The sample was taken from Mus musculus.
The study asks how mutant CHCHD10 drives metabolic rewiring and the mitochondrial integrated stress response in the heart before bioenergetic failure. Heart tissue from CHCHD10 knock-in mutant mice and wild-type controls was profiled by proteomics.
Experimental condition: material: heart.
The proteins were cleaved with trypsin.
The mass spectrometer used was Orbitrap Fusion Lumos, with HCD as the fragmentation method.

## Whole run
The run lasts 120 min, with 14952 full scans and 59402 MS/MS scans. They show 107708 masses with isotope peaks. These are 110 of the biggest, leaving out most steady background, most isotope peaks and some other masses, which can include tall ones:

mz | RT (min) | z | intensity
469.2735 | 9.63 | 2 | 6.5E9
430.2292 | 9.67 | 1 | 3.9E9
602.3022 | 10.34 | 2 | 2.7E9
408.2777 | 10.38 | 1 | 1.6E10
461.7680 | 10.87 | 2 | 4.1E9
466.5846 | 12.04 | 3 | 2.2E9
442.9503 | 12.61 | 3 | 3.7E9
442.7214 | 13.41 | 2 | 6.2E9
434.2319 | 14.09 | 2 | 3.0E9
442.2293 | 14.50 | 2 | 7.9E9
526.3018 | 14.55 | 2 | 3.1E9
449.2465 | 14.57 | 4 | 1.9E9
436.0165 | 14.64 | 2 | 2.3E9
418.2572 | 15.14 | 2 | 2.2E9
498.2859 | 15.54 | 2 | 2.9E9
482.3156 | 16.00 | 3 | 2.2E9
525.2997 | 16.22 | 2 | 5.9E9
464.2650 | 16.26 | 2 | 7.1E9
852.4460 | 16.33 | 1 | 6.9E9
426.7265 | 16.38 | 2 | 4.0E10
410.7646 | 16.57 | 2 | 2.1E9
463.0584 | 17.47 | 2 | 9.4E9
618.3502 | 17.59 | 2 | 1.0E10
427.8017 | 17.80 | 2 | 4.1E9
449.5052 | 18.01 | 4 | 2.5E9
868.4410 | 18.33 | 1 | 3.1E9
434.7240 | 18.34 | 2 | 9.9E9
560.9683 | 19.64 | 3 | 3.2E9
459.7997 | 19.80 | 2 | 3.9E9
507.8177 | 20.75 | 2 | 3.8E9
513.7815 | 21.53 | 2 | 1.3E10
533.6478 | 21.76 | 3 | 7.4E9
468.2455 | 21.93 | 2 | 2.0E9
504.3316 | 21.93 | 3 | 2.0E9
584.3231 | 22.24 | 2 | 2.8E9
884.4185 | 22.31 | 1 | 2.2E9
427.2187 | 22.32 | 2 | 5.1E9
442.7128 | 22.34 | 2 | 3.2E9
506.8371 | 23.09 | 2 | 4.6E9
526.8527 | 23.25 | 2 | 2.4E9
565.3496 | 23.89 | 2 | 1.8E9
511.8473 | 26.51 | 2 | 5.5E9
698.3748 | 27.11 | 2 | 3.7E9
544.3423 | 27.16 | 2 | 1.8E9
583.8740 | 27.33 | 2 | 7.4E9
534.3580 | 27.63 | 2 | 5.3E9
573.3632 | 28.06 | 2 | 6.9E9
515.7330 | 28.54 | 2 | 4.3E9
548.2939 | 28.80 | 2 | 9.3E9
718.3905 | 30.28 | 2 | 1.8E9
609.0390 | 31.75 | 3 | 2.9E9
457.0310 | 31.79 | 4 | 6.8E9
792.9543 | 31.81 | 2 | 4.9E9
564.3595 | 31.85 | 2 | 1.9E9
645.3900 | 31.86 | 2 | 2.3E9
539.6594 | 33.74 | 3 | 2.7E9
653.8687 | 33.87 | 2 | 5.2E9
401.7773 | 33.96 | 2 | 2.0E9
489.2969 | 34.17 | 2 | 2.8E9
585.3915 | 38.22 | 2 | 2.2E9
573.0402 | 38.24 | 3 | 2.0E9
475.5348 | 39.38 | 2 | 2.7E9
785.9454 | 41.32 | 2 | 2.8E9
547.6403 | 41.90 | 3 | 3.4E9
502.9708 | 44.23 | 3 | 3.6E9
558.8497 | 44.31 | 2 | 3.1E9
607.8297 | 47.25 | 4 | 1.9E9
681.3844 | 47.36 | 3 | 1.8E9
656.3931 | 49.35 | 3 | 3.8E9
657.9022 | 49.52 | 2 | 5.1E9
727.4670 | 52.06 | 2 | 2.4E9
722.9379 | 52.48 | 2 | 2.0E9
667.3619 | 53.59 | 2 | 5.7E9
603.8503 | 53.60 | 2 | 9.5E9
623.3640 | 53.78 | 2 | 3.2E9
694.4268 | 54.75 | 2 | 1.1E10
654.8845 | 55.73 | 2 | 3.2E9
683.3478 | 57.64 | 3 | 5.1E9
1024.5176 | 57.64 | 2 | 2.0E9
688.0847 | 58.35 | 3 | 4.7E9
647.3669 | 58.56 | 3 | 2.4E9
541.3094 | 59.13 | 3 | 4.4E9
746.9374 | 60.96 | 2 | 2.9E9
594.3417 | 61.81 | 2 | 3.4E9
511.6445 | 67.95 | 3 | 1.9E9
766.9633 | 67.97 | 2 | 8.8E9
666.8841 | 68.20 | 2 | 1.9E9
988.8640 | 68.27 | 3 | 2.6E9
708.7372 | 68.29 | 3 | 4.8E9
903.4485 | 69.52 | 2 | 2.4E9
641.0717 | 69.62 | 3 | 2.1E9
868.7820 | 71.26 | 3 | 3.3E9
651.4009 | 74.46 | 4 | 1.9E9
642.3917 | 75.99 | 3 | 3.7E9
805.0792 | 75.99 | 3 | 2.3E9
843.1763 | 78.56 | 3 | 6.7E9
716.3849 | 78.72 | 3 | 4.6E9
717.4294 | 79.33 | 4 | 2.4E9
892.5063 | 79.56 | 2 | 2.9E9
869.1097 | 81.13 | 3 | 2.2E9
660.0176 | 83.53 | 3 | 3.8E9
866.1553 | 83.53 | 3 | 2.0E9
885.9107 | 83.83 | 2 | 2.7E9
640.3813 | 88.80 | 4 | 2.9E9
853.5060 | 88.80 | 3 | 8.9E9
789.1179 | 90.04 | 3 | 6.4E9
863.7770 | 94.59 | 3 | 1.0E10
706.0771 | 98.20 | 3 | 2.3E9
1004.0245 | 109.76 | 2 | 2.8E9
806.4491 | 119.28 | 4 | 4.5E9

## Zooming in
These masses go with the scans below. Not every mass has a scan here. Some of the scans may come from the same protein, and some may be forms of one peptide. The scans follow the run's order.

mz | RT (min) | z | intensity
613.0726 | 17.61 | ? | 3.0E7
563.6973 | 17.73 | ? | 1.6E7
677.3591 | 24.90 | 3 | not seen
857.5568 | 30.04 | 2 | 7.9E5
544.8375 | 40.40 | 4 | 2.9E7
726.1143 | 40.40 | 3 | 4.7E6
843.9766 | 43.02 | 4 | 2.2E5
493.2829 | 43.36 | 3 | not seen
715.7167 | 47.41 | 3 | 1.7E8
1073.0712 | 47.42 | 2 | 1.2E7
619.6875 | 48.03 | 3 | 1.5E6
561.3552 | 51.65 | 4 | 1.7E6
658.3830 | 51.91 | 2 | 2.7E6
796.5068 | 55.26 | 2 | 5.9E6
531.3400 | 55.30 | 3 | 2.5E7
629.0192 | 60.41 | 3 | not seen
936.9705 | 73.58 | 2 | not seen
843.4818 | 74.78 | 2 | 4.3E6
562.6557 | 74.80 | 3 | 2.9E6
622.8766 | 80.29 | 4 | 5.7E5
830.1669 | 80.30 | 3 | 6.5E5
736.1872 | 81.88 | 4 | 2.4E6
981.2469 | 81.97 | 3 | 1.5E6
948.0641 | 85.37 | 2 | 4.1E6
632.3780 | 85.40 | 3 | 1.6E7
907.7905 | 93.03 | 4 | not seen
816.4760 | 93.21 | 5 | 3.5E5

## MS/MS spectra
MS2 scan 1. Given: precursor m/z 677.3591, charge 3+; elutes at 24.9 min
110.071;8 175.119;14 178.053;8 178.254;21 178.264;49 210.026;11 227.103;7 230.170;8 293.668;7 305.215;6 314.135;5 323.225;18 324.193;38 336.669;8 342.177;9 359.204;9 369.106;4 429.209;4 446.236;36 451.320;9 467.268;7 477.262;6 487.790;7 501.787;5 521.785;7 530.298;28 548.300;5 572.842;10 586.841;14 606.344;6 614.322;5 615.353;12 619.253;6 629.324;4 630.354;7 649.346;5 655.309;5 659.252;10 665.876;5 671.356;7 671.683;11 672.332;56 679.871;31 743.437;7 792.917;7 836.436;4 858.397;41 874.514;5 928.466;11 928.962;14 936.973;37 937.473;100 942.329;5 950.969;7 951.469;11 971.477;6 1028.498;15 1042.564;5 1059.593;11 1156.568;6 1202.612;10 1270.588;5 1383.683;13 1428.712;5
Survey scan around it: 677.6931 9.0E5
Marked peaks:
- 175.12: y1
- 359.20: y3
- 446.24: y4
- 672.33: y6
- 336.67: y6++
- 858.40: y8
- 971.48: y9
- 1028.50: y10
- 1156.57: y11
- 1270.59: y12
- 1383.68: y13
- 324.19: b3++
- 874.51: b5
- 501.79: b6++
- 1059.59: b7
- 530.30: b7++
- 586.84: b8++
- 615.35: b9++
- 679.87: b10++
- 792.92: b12++
- 836.44: b13++
- 342.18: y3-NH3
- 429.21: y4-NH3
- 655.31: y6-NH3
- 630.35: b3-NH3
- 743.44: b4-NH3
- 1042.56: b7-NH3
- 521.79: b7-NH3++
- 606.34: b9-H2O++
- 671.36: precursor-H2O+++
- 671.68: precursor-NH3+++
- 227.10: int(EP)
- 314.14: int(PQ(+0.98)S)
- 305.22: whole tag
Call: (+304.21)-RADLNQGIGEPQ(+0.98)SPSR (0.98)
From: EF-hand domain-containing protein D2 (Efhd2, Q9D8Y0)

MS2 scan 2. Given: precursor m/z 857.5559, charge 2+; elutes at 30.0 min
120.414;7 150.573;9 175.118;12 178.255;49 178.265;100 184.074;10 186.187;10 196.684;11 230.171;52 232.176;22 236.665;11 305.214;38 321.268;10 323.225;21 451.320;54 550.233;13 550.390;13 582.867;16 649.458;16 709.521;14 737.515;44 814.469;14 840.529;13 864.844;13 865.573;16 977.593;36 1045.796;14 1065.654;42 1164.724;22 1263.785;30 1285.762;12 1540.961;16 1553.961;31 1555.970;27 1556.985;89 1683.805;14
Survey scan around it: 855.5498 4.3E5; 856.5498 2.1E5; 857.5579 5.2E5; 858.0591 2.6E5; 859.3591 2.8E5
Marked peaks:
- 451.32: y1
- 550.39: y2
- 649.46: y3
- 977.59: y7
- 737.52: b1
- 865.57: b3
- 1065.65: b5
- 1164.72: b6
- 582.87: b6++
- 1263.79: b7
- 709.52: a1
- 305.21: whole tag
Call: (+304.21)-K(+304.21)AGAEVVK(+304.21) (0.98)
From: Tyrosine--tRNA ligase, cytoplasmic (Yars1, Q91WQ3)

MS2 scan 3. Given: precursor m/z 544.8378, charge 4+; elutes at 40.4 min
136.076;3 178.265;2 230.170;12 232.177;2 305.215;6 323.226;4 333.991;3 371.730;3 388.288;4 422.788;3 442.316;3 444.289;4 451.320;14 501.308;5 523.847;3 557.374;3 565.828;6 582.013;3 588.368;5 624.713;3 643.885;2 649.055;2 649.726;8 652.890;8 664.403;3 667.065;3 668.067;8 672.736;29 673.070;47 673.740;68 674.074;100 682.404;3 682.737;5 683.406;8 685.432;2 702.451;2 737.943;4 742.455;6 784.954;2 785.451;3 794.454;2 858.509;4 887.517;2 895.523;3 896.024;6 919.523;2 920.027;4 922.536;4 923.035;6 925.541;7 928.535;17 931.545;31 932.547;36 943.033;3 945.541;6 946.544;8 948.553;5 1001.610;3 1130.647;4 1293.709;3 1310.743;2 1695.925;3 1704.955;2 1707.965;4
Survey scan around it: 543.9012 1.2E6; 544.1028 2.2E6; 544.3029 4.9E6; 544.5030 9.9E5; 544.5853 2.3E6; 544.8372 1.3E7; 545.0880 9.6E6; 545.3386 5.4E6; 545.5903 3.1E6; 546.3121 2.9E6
Marked peaks:
- 451.32: y1
- 442.32: y2++
- 523.85: y3++
- 588.37: y4++
- 652.89: y5++
- 737.94: y7++
- 858.51: y9++
- 1001.61: b6
- 501.31: b6++
- 1130.65: b7
- 565.83: b7++
- 1293.71: b8
- 643.89: y5-H2O++
- 557.37: b2-NH3
- 685.43: b3-NH3
- 742.46: b4-NH3
- 371.73: b4-NH3++
- 136.08: Imm-Y
- 305.22: whole tag
Call: (+304.21)-RIQGIEEYK(+304.21)K(+304.21) (0.90)
From: Cytoplasmic dynein 1 light intermediate chain 1 (Dync1li1, Q8R1Q8)

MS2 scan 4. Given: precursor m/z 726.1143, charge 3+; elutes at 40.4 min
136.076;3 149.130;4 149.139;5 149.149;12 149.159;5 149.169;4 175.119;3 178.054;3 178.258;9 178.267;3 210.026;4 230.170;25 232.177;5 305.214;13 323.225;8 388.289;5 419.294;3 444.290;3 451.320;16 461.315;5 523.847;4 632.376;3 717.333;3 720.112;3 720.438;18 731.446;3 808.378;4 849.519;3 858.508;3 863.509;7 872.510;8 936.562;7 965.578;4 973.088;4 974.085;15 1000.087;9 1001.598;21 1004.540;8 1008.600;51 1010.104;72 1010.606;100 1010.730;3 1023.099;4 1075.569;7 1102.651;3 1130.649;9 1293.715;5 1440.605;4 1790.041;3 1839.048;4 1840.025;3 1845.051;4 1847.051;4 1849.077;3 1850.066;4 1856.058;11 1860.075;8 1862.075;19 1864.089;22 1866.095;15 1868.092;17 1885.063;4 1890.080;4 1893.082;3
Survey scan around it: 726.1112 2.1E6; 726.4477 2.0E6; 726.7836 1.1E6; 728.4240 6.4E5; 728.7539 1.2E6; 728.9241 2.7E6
The same neutral mass as scan 3, at another charge and at about the same time. The peaks in common include that scan's b6, b7, b8, y1, y3++ and y9++.
Marked peaks:
- 451.32: y1
- 523.85: y3++
- 858.51: y9++
- 461.32: b1
- 1001.60: b6
- 1130.65: b7
- 1293.72: b8
- 863.51: b9++
- 1102.65: a7
- 720.11: precursor-H2O+++
- 720.44: precursor-NH3+++
- 136.08: Imm-Y
- 305.21: whole tag
Call: (+304.21)-RIQGIEEYK(+304.21)K(+304.21) (0.98)
From: Cytoplasmic dynein 1 light intermediate chain 1 (Dync1li1, Q8R1Q8)

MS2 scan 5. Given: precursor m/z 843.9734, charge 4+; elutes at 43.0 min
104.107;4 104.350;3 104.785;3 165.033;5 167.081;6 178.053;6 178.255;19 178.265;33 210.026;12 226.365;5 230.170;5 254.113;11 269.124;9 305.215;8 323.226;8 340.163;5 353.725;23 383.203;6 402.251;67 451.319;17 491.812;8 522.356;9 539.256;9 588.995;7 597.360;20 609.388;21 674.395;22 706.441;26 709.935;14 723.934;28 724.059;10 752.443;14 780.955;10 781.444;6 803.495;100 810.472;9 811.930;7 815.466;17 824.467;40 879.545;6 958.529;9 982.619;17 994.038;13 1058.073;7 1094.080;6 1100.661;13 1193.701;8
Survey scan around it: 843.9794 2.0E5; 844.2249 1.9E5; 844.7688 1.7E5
Marked peaks:
- 451.32: y1
- 522.36: y2
- 609.39: y3
- 706.44: y4
- 353.73: y4++
- 803.50: y5
- 402.25: y5++
- 1100.66: y8
- 982.62: b4
- 491.81: b4++
- 1193.70: b7
- 597.36: b7++
- 674.40: b9++
- 723.93: b10++
- 752.44: b11++
- 780.96: b12++
- 824.47: b13++
- 958.53: b17++
- 994.04: b18++
- 1058.07: b20++
- 815.47: b13-H2O++
- 269.12: int(GGPG)
- 340.16: int(PGGGA)
- 305.22: whole tag
Call: (+304.21)-K(+304.21)TGSPGGPGVGGSPGGGAAGASPSLPPSAK(+304.21) (0.99)
From: Cytoplasmic dynein 1 light intermediate chain 1 (Dync1li1, Q8R1Q8)

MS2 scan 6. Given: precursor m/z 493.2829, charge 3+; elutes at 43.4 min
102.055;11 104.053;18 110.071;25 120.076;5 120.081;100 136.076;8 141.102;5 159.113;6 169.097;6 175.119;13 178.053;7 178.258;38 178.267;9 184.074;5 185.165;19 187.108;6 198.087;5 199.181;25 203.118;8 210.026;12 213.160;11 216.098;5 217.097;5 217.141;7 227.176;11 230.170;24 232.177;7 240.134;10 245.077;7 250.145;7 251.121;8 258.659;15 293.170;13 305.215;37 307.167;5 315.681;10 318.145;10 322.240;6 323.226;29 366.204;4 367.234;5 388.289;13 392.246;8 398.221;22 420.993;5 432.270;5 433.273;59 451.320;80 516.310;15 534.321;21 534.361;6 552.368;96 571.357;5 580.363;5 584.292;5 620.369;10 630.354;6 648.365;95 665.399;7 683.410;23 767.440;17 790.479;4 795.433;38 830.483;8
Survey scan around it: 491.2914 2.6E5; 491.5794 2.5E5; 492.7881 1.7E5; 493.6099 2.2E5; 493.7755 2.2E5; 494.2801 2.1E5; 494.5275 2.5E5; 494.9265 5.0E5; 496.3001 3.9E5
Marked peaks:
- 451.32: y1
- 552.37: y2
- 683.41: y3
- 830.48: y4
- 433.27: b1
- 534.32: b2
- 648.37: b3
- 795.43: b4
- 534.36: y2-H2O
- 665.40: y3-H2O
- 516.31: b2-H2O
- 630.35: b3-H2O
- 620.37: a3
- 767.44: a4
- 198.09: int(TN-H2O)
- 216.10: int(TN)
- 104.05: Imm-M
- 120.08: Imm-F
- 305.22: whole tag
Call: (+304.21)-QTNFMTK(+304.21) (0.99)
From: Tyrosine--tRNA ligase, cytoplasmic (Yars1, Q91WQ3)

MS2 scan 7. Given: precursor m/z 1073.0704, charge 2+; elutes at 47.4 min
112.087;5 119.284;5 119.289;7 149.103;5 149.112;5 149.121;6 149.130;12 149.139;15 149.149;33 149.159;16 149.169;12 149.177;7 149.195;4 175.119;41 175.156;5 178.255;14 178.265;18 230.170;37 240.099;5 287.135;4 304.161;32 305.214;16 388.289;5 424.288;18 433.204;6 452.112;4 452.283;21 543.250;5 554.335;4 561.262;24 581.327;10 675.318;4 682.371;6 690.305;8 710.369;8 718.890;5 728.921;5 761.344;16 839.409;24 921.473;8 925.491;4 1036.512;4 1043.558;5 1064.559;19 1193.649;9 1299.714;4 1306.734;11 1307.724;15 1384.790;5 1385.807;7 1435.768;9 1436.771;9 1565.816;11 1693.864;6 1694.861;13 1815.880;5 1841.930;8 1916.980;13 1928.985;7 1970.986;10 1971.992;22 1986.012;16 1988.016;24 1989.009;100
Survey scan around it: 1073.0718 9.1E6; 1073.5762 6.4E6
Marked peaks:
- 175.12: y1
- 304.16: y2
- 433.20: y3
- 561.26: y4
- 690.31: y5
- 761.34: y6
- 1193.65: y7
- 1306.73: y8
- 1435.77: y9
- 1693.86: y11
- 452.28: b1
- 581.33: b2
- 710.37: b3
- 839.41: b4
- 1384.79: b6
- 287.14: y2-NH3
- 543.25: y4-H2O
- 424.29: a1
- 682.37: a3
- 1064.56: precursor-NH3++
- 112.09: Imm-R-NH3
- 305.21: whole tag
- 1436.77: y9 M+1
Call: (+304.21)-FEEEIK(+304.21)AEQEER (0.99)
From: EF-hand domain-containing protein D2 (Efhd2, Q9D8Y0)

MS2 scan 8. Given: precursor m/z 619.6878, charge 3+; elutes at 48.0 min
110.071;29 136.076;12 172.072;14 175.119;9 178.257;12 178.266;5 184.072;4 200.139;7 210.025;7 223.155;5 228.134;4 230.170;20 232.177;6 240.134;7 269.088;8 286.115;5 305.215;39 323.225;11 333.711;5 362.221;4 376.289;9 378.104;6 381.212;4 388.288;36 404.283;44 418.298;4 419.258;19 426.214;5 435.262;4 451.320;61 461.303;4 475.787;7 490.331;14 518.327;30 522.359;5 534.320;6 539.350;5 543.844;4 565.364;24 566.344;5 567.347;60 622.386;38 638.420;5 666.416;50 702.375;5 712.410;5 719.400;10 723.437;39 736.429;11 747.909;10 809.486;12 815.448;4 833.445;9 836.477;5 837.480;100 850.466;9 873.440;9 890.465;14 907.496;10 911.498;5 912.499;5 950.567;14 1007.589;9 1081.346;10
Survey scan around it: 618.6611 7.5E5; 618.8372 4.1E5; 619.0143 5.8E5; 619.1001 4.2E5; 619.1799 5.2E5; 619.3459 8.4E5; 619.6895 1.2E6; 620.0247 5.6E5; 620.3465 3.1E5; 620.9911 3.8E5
Marked peaks:
- 451.32: y1
- 565.36: y2
- 622.39: y3
- 736.43: y4
- 850.47: y5
- 907.50: y6
- 404.28: b1
- 567.35: b2
- 666.42: b3
- 723.44: b4
- 837.48: b5
- 950.57: b6
- 1007.59: b7
- 719.40: y4-NH3
- 833.45: y5-NH3
- 890.47: y6-NH3
- 376.29: a1
- 539.35: a2
- 638.42: a3
- 809.49: a5
- 172.07: int(GN)
- 200.14: int(NL-CO)
- 228.13: int(NL)
- 286.12: int(GNN)
- 136.08: Imm-Y
- 305.22: whole tag
Call: (+304.21)-VYVGNLGNNGNK(+304.21) (0.99)
From: Serine/arginine-rich splicing factor 3 (Srsf3, P84104)

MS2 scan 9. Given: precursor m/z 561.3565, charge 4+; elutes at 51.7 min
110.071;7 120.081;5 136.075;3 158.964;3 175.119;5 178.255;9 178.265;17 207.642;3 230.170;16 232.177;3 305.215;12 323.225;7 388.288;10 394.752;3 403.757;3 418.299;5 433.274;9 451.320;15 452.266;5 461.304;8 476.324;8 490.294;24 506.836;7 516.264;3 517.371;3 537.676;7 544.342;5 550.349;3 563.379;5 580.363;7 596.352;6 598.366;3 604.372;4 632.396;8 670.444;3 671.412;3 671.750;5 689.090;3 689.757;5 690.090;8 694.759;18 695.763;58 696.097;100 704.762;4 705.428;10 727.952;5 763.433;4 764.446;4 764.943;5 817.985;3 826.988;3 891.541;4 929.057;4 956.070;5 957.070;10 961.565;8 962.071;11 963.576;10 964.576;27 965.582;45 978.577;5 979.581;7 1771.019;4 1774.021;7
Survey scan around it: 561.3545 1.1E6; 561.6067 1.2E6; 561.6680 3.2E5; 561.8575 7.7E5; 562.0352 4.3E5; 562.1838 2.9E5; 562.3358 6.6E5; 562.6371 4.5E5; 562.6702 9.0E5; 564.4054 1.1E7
Marked peaks:
- 451.32: y1
- 580.36: y2
- 506.84: y3++
- 563.38: y4++
- 670.44: y6++
- 727.95: y7++
- 537.68: y8+++
- 418.30: b1
- 517.37: b2
- 632.40: b3
- 394.75: b4++
- 452.27: b5++
- 305.22: whole tag
Call: (+304.21)-LVDRDTLLK(+304.21)EK(+304.21) (0.90)
From: Cysteine--tRNA ligase, cytoplasmic (Cars1, Q9ER72)

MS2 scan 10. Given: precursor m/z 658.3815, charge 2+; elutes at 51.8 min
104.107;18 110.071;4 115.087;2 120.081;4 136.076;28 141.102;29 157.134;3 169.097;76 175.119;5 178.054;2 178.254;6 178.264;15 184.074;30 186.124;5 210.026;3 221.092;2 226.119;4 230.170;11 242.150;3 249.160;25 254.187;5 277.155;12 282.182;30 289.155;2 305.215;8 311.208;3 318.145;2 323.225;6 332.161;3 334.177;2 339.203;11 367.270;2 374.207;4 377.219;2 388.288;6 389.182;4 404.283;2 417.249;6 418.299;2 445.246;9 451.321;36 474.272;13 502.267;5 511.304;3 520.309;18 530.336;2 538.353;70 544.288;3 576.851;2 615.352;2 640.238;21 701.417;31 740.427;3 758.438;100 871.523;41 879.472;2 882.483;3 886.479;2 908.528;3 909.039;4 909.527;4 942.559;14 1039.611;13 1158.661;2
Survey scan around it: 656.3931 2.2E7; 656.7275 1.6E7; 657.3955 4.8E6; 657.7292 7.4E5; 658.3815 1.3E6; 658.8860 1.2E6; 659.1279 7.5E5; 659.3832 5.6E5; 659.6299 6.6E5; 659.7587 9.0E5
Marked peaks:
- 451.32: y1
- 538.35: y2
- 701.42: y3
- 758.44: y4
- 871.52: y5
- 942.56: y6
- 1039.61: y7
- 520.31: y7++
- 576.85: y8++
- 277.16: b2
- 374.21: b3
- 445.25: b4
- 615.35: b6
- 740.43: y4-H2O
- 511.30: y7-H2O++
- 249.16: a2
- 417.25: a4
- 141.10: int(PA-CO)
- 169.10: int(PA)
- 221.09: int(GY)
- 242.15: int(ALG)
- 282.18: int(LPA)
- 334.18: int(LGY)
- 339.20: int(PALG)
- 502.27: int(PALGY)
- 136.08: Imm-Y
- 305.22: whole tag
Call: YLPALGYSK(+304.21) (0.99)
From: Tyrosine--tRNA ligase, cytoplasmic (Yars1, Q91WQ3)

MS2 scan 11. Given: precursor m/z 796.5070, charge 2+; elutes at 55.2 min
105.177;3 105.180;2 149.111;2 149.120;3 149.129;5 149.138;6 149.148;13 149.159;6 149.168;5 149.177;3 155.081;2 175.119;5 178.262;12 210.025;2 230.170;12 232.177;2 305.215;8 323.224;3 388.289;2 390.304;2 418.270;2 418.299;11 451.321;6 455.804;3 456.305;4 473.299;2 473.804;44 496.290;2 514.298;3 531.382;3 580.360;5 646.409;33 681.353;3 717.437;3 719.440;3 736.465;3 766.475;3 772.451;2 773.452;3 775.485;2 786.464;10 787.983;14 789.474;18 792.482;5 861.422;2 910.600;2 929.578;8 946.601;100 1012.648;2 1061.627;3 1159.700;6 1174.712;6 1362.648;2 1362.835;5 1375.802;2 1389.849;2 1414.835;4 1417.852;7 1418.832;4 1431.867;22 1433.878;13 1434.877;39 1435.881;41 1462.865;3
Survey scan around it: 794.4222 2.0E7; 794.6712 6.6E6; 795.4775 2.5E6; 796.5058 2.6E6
Marked peaks:
- 451.32: y1
- 580.36: y2
- 736.47: y3
- 946.60: y5
- 473.80: y5++
- 1061.63: y6
- 1174.71: y7
- 418.30: b1
- 531.38: b2
- 646.41: b3
- 1012.65: b6
- 719.44: y3-NH3
- 929.58: y5-NH3
- 390.30: a1
- 496.29: int(PIRE)
- 305.22: whole tag
Call: (+304.21)-LLDPIREK(+304.21) (0.99)
From: Tyrosine--tRNA ligase, cytoplasmic (Yars1, Q91WQ3)

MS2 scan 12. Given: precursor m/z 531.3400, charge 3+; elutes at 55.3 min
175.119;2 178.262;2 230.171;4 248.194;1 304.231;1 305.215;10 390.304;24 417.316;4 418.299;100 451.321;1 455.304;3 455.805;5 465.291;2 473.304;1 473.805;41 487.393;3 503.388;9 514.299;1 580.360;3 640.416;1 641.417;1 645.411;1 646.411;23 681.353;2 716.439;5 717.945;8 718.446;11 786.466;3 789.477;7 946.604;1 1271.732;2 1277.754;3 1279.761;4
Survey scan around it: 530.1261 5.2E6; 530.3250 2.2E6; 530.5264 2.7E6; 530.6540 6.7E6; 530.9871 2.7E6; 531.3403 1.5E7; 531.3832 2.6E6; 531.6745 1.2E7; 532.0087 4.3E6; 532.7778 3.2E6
The same neutral mass as scan 11, in a different charge state and at about the same time. Recurring here: scan 11's b1, b3, y1, y2, y5 and y5++.
Marked peaks:
- 451.32: y1
- 580.36: y2
- 946.60: y5
- 473.81: y5++
- 418.30: b1
- 646.41: b3
- 465.29: y5-NH3++
- 390.30: a1
- 503.39: a2
- 305.22: whole tag
Call: (+304.21)-LLDPIREK(+304.21) (0.95)
From: Tyrosine--tRNA ligase, cytoplasmic (Yars1, Q91WQ3)

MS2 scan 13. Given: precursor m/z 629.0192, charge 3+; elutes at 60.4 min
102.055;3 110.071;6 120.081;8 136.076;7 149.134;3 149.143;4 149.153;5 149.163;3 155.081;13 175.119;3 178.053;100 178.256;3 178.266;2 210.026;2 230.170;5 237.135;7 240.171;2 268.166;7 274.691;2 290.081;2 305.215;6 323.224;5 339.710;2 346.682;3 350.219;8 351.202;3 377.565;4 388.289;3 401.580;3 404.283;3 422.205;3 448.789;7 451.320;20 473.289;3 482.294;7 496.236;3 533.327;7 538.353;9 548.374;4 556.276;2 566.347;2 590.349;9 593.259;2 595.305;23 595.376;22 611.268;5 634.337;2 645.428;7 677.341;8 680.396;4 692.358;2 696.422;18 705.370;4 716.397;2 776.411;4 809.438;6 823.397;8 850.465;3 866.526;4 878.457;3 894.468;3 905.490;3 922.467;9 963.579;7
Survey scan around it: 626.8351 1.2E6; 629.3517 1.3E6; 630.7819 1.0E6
Marked peaks:
- 451.32: y1
- 538.35: y2
- 595.38: y3
- 696.42: y4
- 866.53: y6
- 963.58: y7
- 482.29: y7++
- 237.14: b2
- 350.22: b3
- 595.31: b5
- 692.36: b6
- 346.68: b6++
- 823.40: b7
- 922.47: b8
- 339.71: y4-H2O++
- 473.29: y7-H2O++
- 894.47: a8
- 268.17: int(PGL)
- 496.24: int(HLMN)
- 110.07: Imm-H
- 305.22: whole tag
Call: VHLMNPMVPGLTGSK(+304.21) (0.99)
From: Tyrosine--tRNA ligase, cytoplasmic (Yars1, Q91WQ3)

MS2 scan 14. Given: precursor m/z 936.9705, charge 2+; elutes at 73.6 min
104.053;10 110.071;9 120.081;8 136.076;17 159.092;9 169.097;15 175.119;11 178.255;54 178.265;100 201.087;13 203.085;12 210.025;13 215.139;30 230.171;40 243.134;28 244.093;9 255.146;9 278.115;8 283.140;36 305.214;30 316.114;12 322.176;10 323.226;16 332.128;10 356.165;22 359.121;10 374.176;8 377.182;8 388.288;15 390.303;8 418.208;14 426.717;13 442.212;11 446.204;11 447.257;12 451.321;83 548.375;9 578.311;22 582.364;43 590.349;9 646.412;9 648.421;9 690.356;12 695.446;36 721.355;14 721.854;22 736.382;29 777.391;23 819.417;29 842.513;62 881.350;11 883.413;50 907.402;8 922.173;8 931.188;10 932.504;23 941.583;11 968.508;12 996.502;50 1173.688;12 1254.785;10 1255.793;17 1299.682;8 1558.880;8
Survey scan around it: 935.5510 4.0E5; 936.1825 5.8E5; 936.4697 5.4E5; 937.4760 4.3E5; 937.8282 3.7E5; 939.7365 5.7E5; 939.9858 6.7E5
Marked peaks:
- 451.32: y1
- 582.36: y2
- 695.45: y3
- 842.51: y4
- 941.58: y5
- 243.13: b2
- 374.18: b3
- 356.17: b3-H2O
- 215.14: a2
- 316.11: int(AED)
- 332.13: int(MAE)
- 359.12: int(DDQ)
- 104.05: Imm-M
- 120.08: Imm-F
- 305.21: whole tag
Call: EIMAEDDQVFLMK(+304.21) (0.99)
From: Cytoplasmic dynein 1 light intermediate chain 1 (Dync1li1, Q8R1Q8)

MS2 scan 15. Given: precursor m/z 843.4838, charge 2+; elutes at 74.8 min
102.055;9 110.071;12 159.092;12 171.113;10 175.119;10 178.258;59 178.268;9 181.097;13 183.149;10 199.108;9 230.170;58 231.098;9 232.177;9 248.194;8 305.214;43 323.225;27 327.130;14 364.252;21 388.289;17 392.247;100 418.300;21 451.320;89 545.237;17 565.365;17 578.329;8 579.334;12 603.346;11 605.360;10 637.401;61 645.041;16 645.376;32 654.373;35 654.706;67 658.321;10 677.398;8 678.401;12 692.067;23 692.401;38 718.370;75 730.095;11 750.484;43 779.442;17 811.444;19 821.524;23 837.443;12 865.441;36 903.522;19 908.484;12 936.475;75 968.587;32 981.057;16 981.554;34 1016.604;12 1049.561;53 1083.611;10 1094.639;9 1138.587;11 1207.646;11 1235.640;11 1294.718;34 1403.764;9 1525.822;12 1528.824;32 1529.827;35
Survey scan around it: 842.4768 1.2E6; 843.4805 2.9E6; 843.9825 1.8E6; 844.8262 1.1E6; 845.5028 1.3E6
Marked peaks:
- 451.32: y1
- 637.40: y2
- 750.48: y3
- 821.52: y4
- 968.59: y5
- 1083.61: y6
- 1294.72: y8
- 392.25: b1
- 603.35: b3
- 718.37: b4
- 865.44: b5
- 936.48: b6
- 1049.56: b7
- 1235.64: b8
- 364.25: a1
- 837.44: a5
- 908.48: a6
- 1207.65: a8
- 327.13: int(PND)
- 545.24: int(PNDFA)
- 658.32: int(PNDFAL)
- 159.09: Imm-W
- 305.21: whole tag
Call: (+304.21)-SPNDFALWK(+304.21) (0.99)
From: Cysteine--tRNA ligase, cytoplasmic (Cars1, Q9ER72)

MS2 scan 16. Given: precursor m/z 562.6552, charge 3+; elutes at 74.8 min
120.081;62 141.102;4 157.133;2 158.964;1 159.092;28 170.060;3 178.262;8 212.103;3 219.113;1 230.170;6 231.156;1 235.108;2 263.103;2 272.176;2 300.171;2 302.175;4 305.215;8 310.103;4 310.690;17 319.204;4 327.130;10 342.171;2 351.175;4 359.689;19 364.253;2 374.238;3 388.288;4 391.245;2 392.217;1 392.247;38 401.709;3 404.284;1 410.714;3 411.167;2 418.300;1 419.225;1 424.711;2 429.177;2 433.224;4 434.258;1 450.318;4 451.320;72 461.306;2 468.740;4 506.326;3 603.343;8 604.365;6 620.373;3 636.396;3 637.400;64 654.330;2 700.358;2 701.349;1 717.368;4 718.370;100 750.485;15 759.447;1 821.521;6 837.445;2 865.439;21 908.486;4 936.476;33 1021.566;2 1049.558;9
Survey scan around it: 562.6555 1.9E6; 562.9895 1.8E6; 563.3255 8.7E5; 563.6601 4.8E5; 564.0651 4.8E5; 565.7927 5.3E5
The same neutral mass as scan 15, in a different charge state and at about the same time. Recurring here: scan 15's b4, b5, b6, b7, y1, y2, y3 and y4.
Marked peaks:
- 451.32: y1
- 637.40: y2
- 319.20: y2++
- 750.49: y3
- 821.52: y4
- 392.25: b1
- 603.34: b3
- 718.37: b4
- 865.44: b5
- 936.48: b6
- 1049.56: b7
- 620.37: y2-NH3
- 310.69: y2-NH3++
- 700.36: b4-H2O
- 701.35: b4-NH3
- 364.25: a1
- 461.31: a2
- 837.45: a5
- 908.49: a6
- 1021.57: a7
- 212.10: int(PN)
- 219.11: int(FA)
- 235.11: int(DF-CO)
- 263.10: int(DF)
- 272.18: int(LW-CO)
- 300.17: int(LW)
- 327.13: int(PND)
- 120.08: Imm-F
- 159.09: Imm-W
- 305.22: whole tag
Call: (+304.21)-SPNDFALWK(+304.21) (0.99)
From: Cysteine--tRNA ligase, cytoplasmic (Cars1, Q9ER72)

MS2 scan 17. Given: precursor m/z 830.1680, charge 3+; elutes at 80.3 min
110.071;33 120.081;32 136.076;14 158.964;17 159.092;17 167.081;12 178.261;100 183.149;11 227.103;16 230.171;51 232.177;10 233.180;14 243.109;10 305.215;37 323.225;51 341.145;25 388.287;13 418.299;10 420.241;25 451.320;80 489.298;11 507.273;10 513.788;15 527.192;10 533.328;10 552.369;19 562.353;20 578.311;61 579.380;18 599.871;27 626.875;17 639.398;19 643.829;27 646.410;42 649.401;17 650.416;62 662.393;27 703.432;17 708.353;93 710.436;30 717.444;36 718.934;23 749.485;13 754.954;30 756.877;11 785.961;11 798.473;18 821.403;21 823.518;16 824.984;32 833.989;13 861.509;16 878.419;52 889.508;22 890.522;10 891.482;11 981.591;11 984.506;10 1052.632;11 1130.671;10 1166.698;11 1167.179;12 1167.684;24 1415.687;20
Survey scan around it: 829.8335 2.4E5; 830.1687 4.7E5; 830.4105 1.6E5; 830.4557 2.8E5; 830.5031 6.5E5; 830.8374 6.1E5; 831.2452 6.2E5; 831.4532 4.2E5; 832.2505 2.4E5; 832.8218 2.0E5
Marked peaks:
- 451.32: y1
- 552.37: y2
- 639.40: y3
- 710.44: y4
- 823.52: y5
- 981.59: y7
- 1052.63: y8
- 507.27: b2
- 562.35: b5++
- 626.88: b6++
- 662.39: b7++
- 718.93: b8++
- 305.22: whole tag
Call: (+304.21)-SDLK(+304.21)AEALASAIASTK(+304.21) (0.98)
From: Armadillo repeat-containing protein 1 (Armc1, Q9D7A8)

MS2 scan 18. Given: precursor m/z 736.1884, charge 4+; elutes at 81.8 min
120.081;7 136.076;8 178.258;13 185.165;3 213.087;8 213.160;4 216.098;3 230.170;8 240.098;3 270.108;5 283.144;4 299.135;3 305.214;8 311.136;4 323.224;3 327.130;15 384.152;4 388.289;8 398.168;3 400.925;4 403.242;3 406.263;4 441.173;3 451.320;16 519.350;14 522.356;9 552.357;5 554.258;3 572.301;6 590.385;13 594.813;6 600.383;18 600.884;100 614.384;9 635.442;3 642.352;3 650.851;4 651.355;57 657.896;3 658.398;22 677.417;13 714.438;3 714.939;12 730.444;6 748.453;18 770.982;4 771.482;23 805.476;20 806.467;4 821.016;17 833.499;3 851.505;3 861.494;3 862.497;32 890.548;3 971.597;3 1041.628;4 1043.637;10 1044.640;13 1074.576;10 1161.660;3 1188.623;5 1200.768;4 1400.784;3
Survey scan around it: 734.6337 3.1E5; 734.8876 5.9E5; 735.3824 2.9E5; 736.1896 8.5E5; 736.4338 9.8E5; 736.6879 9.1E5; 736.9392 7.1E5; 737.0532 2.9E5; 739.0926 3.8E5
Marked peaks:
- 451.32: y1
- 614.38: y2
- 552.36: y4++
- 1200.77: y5
- 600.88: y5++
- 400.93: y5+++
- 658.40: y6++
- 714.94: y7++
- 771.48: y8++
- 821.02: y9++
- 406.26: b1
- 519.35: b2
- 590.39: b3
- 677.42: b4
- 748.45: b5
- 805.48: b6
- 862.50: b7
- 1074.58: b9
- 1188.62: b10
- 1400.78: b12
- 730.44: b5-H2O
- 185.17: int(LV-CO)
- 213.09: int(PD)
- 213.16: int(LV)
- 216.10: int(SAG)
- 270.11: int(GPD)
- 327.13: int(PDN)
- 384.15: int(GPDN)
- 136.08: Imm-Y
- 305.21: whole tag
Call: (+304.21)-TLASAGGPDNLVLLDPGK(+304.21)YK(+304.21) (0.99)
From: Alpha-adducin (Add1, Q9QYC0)

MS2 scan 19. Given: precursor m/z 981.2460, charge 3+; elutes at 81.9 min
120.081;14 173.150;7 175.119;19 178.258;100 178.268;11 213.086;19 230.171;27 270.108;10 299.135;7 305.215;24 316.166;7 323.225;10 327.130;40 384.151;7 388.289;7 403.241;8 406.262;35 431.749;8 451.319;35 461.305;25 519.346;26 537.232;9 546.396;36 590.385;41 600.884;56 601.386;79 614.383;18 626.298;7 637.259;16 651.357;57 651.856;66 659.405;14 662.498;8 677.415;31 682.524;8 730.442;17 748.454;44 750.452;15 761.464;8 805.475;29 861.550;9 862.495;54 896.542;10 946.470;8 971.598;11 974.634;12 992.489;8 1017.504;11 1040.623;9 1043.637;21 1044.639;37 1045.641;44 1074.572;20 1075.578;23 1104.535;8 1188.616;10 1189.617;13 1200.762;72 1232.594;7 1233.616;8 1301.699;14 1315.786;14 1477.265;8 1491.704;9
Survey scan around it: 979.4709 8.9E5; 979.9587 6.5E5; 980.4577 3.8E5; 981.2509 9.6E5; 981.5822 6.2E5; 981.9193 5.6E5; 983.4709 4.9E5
The same neutral mass as scan 18, at another charge and at about the same time. The peaks in common include that scan's b6, b7, b9, b10, y1, y2, y5 and y5++.
Marked peaks:
- 451.32: y1
- 614.38: y2
- 1200.76: y5
- 600.88: y5++
- 1315.79: y6
- 1040.62: y13++
- 406.26: b1
- 519.35: b2
- 590.39: b3
- 677.42: b4
- 748.45: b5
- 805.48: b6
- 862.50: b7
- 1074.57: b9
- 1188.62: b10
- 1301.70: b11
- 659.41: b4-H2O
- 730.44: b5-H2O
- 270.11: int(GPD)
- 327.13: int(PDN)
- 384.15: int(GPDN)
- 305.22: whole tag
- 601.39: y5++ M+1
- 1075.58: b9 M+1
- 1189.62: b10 M+1
Call: (+304.21)-TLASAGGPDNLVLLDPGK(+304.21)YK(+304.21) (0.99)
From: Alpha-adducin (Add1, Q9QYC0)

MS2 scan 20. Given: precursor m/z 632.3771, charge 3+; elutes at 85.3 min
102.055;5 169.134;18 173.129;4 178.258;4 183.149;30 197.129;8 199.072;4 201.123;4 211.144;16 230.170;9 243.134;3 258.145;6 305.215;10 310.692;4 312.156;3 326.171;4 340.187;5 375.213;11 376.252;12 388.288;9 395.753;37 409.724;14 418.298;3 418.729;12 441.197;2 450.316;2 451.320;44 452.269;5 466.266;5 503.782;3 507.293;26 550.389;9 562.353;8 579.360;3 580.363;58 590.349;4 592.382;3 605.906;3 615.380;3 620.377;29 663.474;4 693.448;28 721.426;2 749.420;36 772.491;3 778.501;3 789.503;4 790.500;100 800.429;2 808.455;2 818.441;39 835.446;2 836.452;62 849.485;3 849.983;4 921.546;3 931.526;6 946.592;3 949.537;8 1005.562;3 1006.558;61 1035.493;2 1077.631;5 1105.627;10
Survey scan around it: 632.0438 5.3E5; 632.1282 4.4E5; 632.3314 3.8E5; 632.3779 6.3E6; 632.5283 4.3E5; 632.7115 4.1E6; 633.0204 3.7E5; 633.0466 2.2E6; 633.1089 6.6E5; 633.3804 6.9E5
Marked peaks:
- 451.32: y1
- 580.36: y2
- 693.45: y3
- 790.50: y4
- 395.75: y4++
- 946.59: y6
- 376.25: b1
- 507.29: b2
- 620.38: b3
- 749.42: b4
- 836.45: b5
- 949.54: b6
- 1006.56: b7
- 1105.63: b8
- 562.35: y2-H2O
- 772.49: y4-H2O
- 818.44: b5-H2O
- 931.53: b6-H2O
- 592.38: a3
- 721.43: a4
- 808.46: a5
- 921.55: a6
- 1077.63: a8
- 169.13: int(VP-CO)
- 173.13: int(SI-CO)
- 183.15: int(PL-CO)
- 197.13: int(VP)
- 201.12: int(SI)
- 211.14: int(PL)
- 243.13: int(LE)
- 258.15: int(SIG)
- 340.19: int(PLE)
- 102.06: Imm-E
- 305.22: whole tag
Call: (+304.21)-AMLESIGVPLEK(+304.21) (0.99)
From: Tyrosine--tRNA ligase, cytoplasmic (Yars1, Q91WQ3)

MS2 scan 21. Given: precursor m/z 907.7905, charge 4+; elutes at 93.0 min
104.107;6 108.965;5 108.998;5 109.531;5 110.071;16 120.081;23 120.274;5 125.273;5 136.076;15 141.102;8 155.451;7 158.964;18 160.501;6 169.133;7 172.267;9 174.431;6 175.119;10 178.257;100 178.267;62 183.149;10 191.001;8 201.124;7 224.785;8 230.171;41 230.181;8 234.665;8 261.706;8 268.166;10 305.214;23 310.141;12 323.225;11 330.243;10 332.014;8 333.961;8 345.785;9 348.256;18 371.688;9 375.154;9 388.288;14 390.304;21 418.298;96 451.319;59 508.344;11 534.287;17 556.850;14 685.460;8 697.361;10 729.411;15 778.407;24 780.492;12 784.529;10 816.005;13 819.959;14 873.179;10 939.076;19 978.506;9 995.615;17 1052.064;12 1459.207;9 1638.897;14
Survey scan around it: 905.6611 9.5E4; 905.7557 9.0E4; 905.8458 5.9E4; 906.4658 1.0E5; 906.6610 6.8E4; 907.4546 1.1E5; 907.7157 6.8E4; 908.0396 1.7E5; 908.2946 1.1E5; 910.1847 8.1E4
Marked peaks:
- 451.32: y1
- 556.85: y4++
- 1638.90: y9
- 819.96: y9++
- 418.30: b1
- 685.46: b4
- 784.53: b5
- 780.49: b9++
- 816.01: b10++
- 939.08: b12++
- 995.62: b13++
- 390.30: a1
- 268.17: int(PAV)
- 120.08: Imm-F
- 305.21: whole tag
Call: (+304.21)-IPAVVVEK(+304.21)DAVFIPAGWDNDK(+304.21)K(+304.21) (0.90)
From: Cytoplasmic dynein 1 light intermediate chain 1 (Dync1li1, Q8R1Q8)

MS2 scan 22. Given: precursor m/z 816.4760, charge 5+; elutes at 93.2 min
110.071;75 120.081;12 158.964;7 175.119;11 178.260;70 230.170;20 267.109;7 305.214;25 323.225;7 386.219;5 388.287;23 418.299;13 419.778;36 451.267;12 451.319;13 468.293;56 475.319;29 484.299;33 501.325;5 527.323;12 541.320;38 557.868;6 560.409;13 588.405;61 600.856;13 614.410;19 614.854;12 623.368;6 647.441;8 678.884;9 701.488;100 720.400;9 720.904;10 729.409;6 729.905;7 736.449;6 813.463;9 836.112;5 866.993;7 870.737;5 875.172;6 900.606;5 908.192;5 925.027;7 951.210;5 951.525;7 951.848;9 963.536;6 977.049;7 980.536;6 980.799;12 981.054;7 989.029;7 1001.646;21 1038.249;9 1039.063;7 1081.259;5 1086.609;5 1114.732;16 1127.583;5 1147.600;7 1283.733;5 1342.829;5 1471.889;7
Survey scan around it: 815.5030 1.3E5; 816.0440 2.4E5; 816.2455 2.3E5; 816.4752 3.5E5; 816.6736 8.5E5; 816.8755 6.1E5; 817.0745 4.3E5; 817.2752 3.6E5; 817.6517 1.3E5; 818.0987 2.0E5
Marked peaks:
- 175.12: y1
- 468.29: y4
- 1001.65: y6
- 501.33: y6++
- 1114.73: y7
- 557.87: y7++
- 614.41: y8++
- 1342.83: y9
- 1471.89: y10
- 736.45: y10++
- 866.99: y12++
- 989.03: y14++
- 908.19: y18+++
- 418.30: b1
- 475.32: b2
- 588.41: b3
- 701.49: b4
- 419.78: b5++
- 484.30: b6++
- 541.32: b7++
- 614.85: b8++
- 678.88: b9++
- 729.41: b10++
- 451.27: y4-NH3
- 720.40: b10-H2O++
- 560.41: a3
- 267.11: int(HE)
- 647.44: int(TLK(+304.21))
- 110.07: Imm-H
- 120.08: Imm-F
- 305.21: whole tag
- 720.90: b10-H2O++ M+1
- 729.91: b10++ M+1
Call: (+304.21)-IGILHENFQTLK(+304.21)VEDNFEDIITK(+304.21)PPVR (0.90)
From: Cytoplasmic dynein 1 light intermediate chain 1 (Dync1li1, Q8R1Q8)

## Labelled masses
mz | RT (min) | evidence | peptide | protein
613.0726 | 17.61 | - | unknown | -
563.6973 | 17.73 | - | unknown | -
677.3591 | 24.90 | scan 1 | (+304.21)-RADLNQGIGEPQ(+0.98)SPSR | Efhd2
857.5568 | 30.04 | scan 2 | (+304.21)-K(+304.21)AGAEVVK(+304.21) | Yars1
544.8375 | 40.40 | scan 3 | (+304.21)-RIQGIEEYK(+304.21)K(+304.21) | Dync1li1
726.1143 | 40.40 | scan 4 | (+304.21)-RIQGIEEYK(+304.21)K(+304.21) | Dync1li1
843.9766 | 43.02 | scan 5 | (+304.21)-K(+304.21)TGSPGGPGVGGSPGGGAAGASPSLPPSAK(+304.21) | Dync1li1
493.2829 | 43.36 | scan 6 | (+304.21)-QTNFMTK(+304.21) | Yars1
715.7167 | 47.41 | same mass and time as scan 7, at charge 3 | (+304.21)-FEEEIK(+304.21)AEQEER | Efhd2
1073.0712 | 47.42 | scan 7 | (+304.21)-FEEEIK(+304.21)AEQEER | Efhd2
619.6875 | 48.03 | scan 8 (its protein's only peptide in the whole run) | (+304.21)-VYVGNLGNNGNK(+304.21) | Srsf3 (rests on one peptide)
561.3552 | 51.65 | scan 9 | (+304.21)-LVDRDTLLK(+304.21)EK(+304.21) | Cars1
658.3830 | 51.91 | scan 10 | YLPALGYSK(+304.21) | Yars1
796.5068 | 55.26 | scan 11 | (+304.21)-LLDPIREK(+304.21) | Yars1
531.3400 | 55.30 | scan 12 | (+304.21)-LLDPIREK(+304.21) | Yars1
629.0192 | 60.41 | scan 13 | VHLMNPMVPGLTGSK(+304.21) | Yars1
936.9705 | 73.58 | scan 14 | EIMAEDDQVFLMK(+304.21) | Dync1li1
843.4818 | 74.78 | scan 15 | (+304.21)-SPNDFALWK(+304.21) | Cars1
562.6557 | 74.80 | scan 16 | (+304.21)-SPNDFALWK(+304.21) | Cars1
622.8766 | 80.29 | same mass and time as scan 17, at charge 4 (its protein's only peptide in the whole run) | (+304.21)-SDLK(+304.21)AEALASAIASTK(+304.21) | Armc1 (rests on one peptide)
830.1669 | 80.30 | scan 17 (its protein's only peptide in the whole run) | (+304.21)-SDLK(+304.21)AEALASAIASTK(+304.21) | Armc1 (rests on one peptide)
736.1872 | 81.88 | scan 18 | (+304.21)-TLASAGGPDNLVLLDPGK(+304.21)YK(+304.21) | Add1
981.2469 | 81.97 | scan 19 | (+304.21)-TLASAGGPDNLVLLDPGK(+304.21)YK(+304.21) | Add1
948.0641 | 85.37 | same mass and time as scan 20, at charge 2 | (+304.21)-AMLESIGVPLEK(+304.21) | Yars1
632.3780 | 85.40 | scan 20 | (+304.21)-AMLESIGVPLEK(+304.21) | Yars1
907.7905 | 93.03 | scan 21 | (+304.21)-IPAVVVEK(+304.21)DAVFIPAGWDNDK(+304.21)K(+304.21) | Dync1li1
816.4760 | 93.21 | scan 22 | (+304.21)-IGILHENFQTLK(+304.21)VEDNFEDIITK(+304.21)PPVR | Dync1li1

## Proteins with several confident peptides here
- Scans 1 and 7: 2 peptides of EF-hand domain-containing protein D2 (Efhd2, Q9D8Y0). These scans cover residues 62-77 and 207-218 of its 240 residues.
- Scans 2, 6, 10, 11, 12, 13 and 20: 6 peptides of Tyrosine--tRNA ligase, cytoplasmic (Yars1, Q91WQ3). These scans cover residues 103-114, 147-154, 198-206, 208-222, 320-327 and 507-513 of its 528 residues.
- Scans 3, 4, 5, 14, 21 and 22: 5 peptides of Cytoplasmic dynein 1 light intermediate chain 1 (Dync1li1, Q8R1Q8). These scans cover residues 86-95, 311-359, 366-378 and 455-484 of its 523 residues.
- Scans 9, 15 and 16: 2 peptides of Cysteine--tRNA ligase, cytoplasmic (Cars1, Q9ER72). These scans cover residues 399-407 and 724-734 of its 831 residues.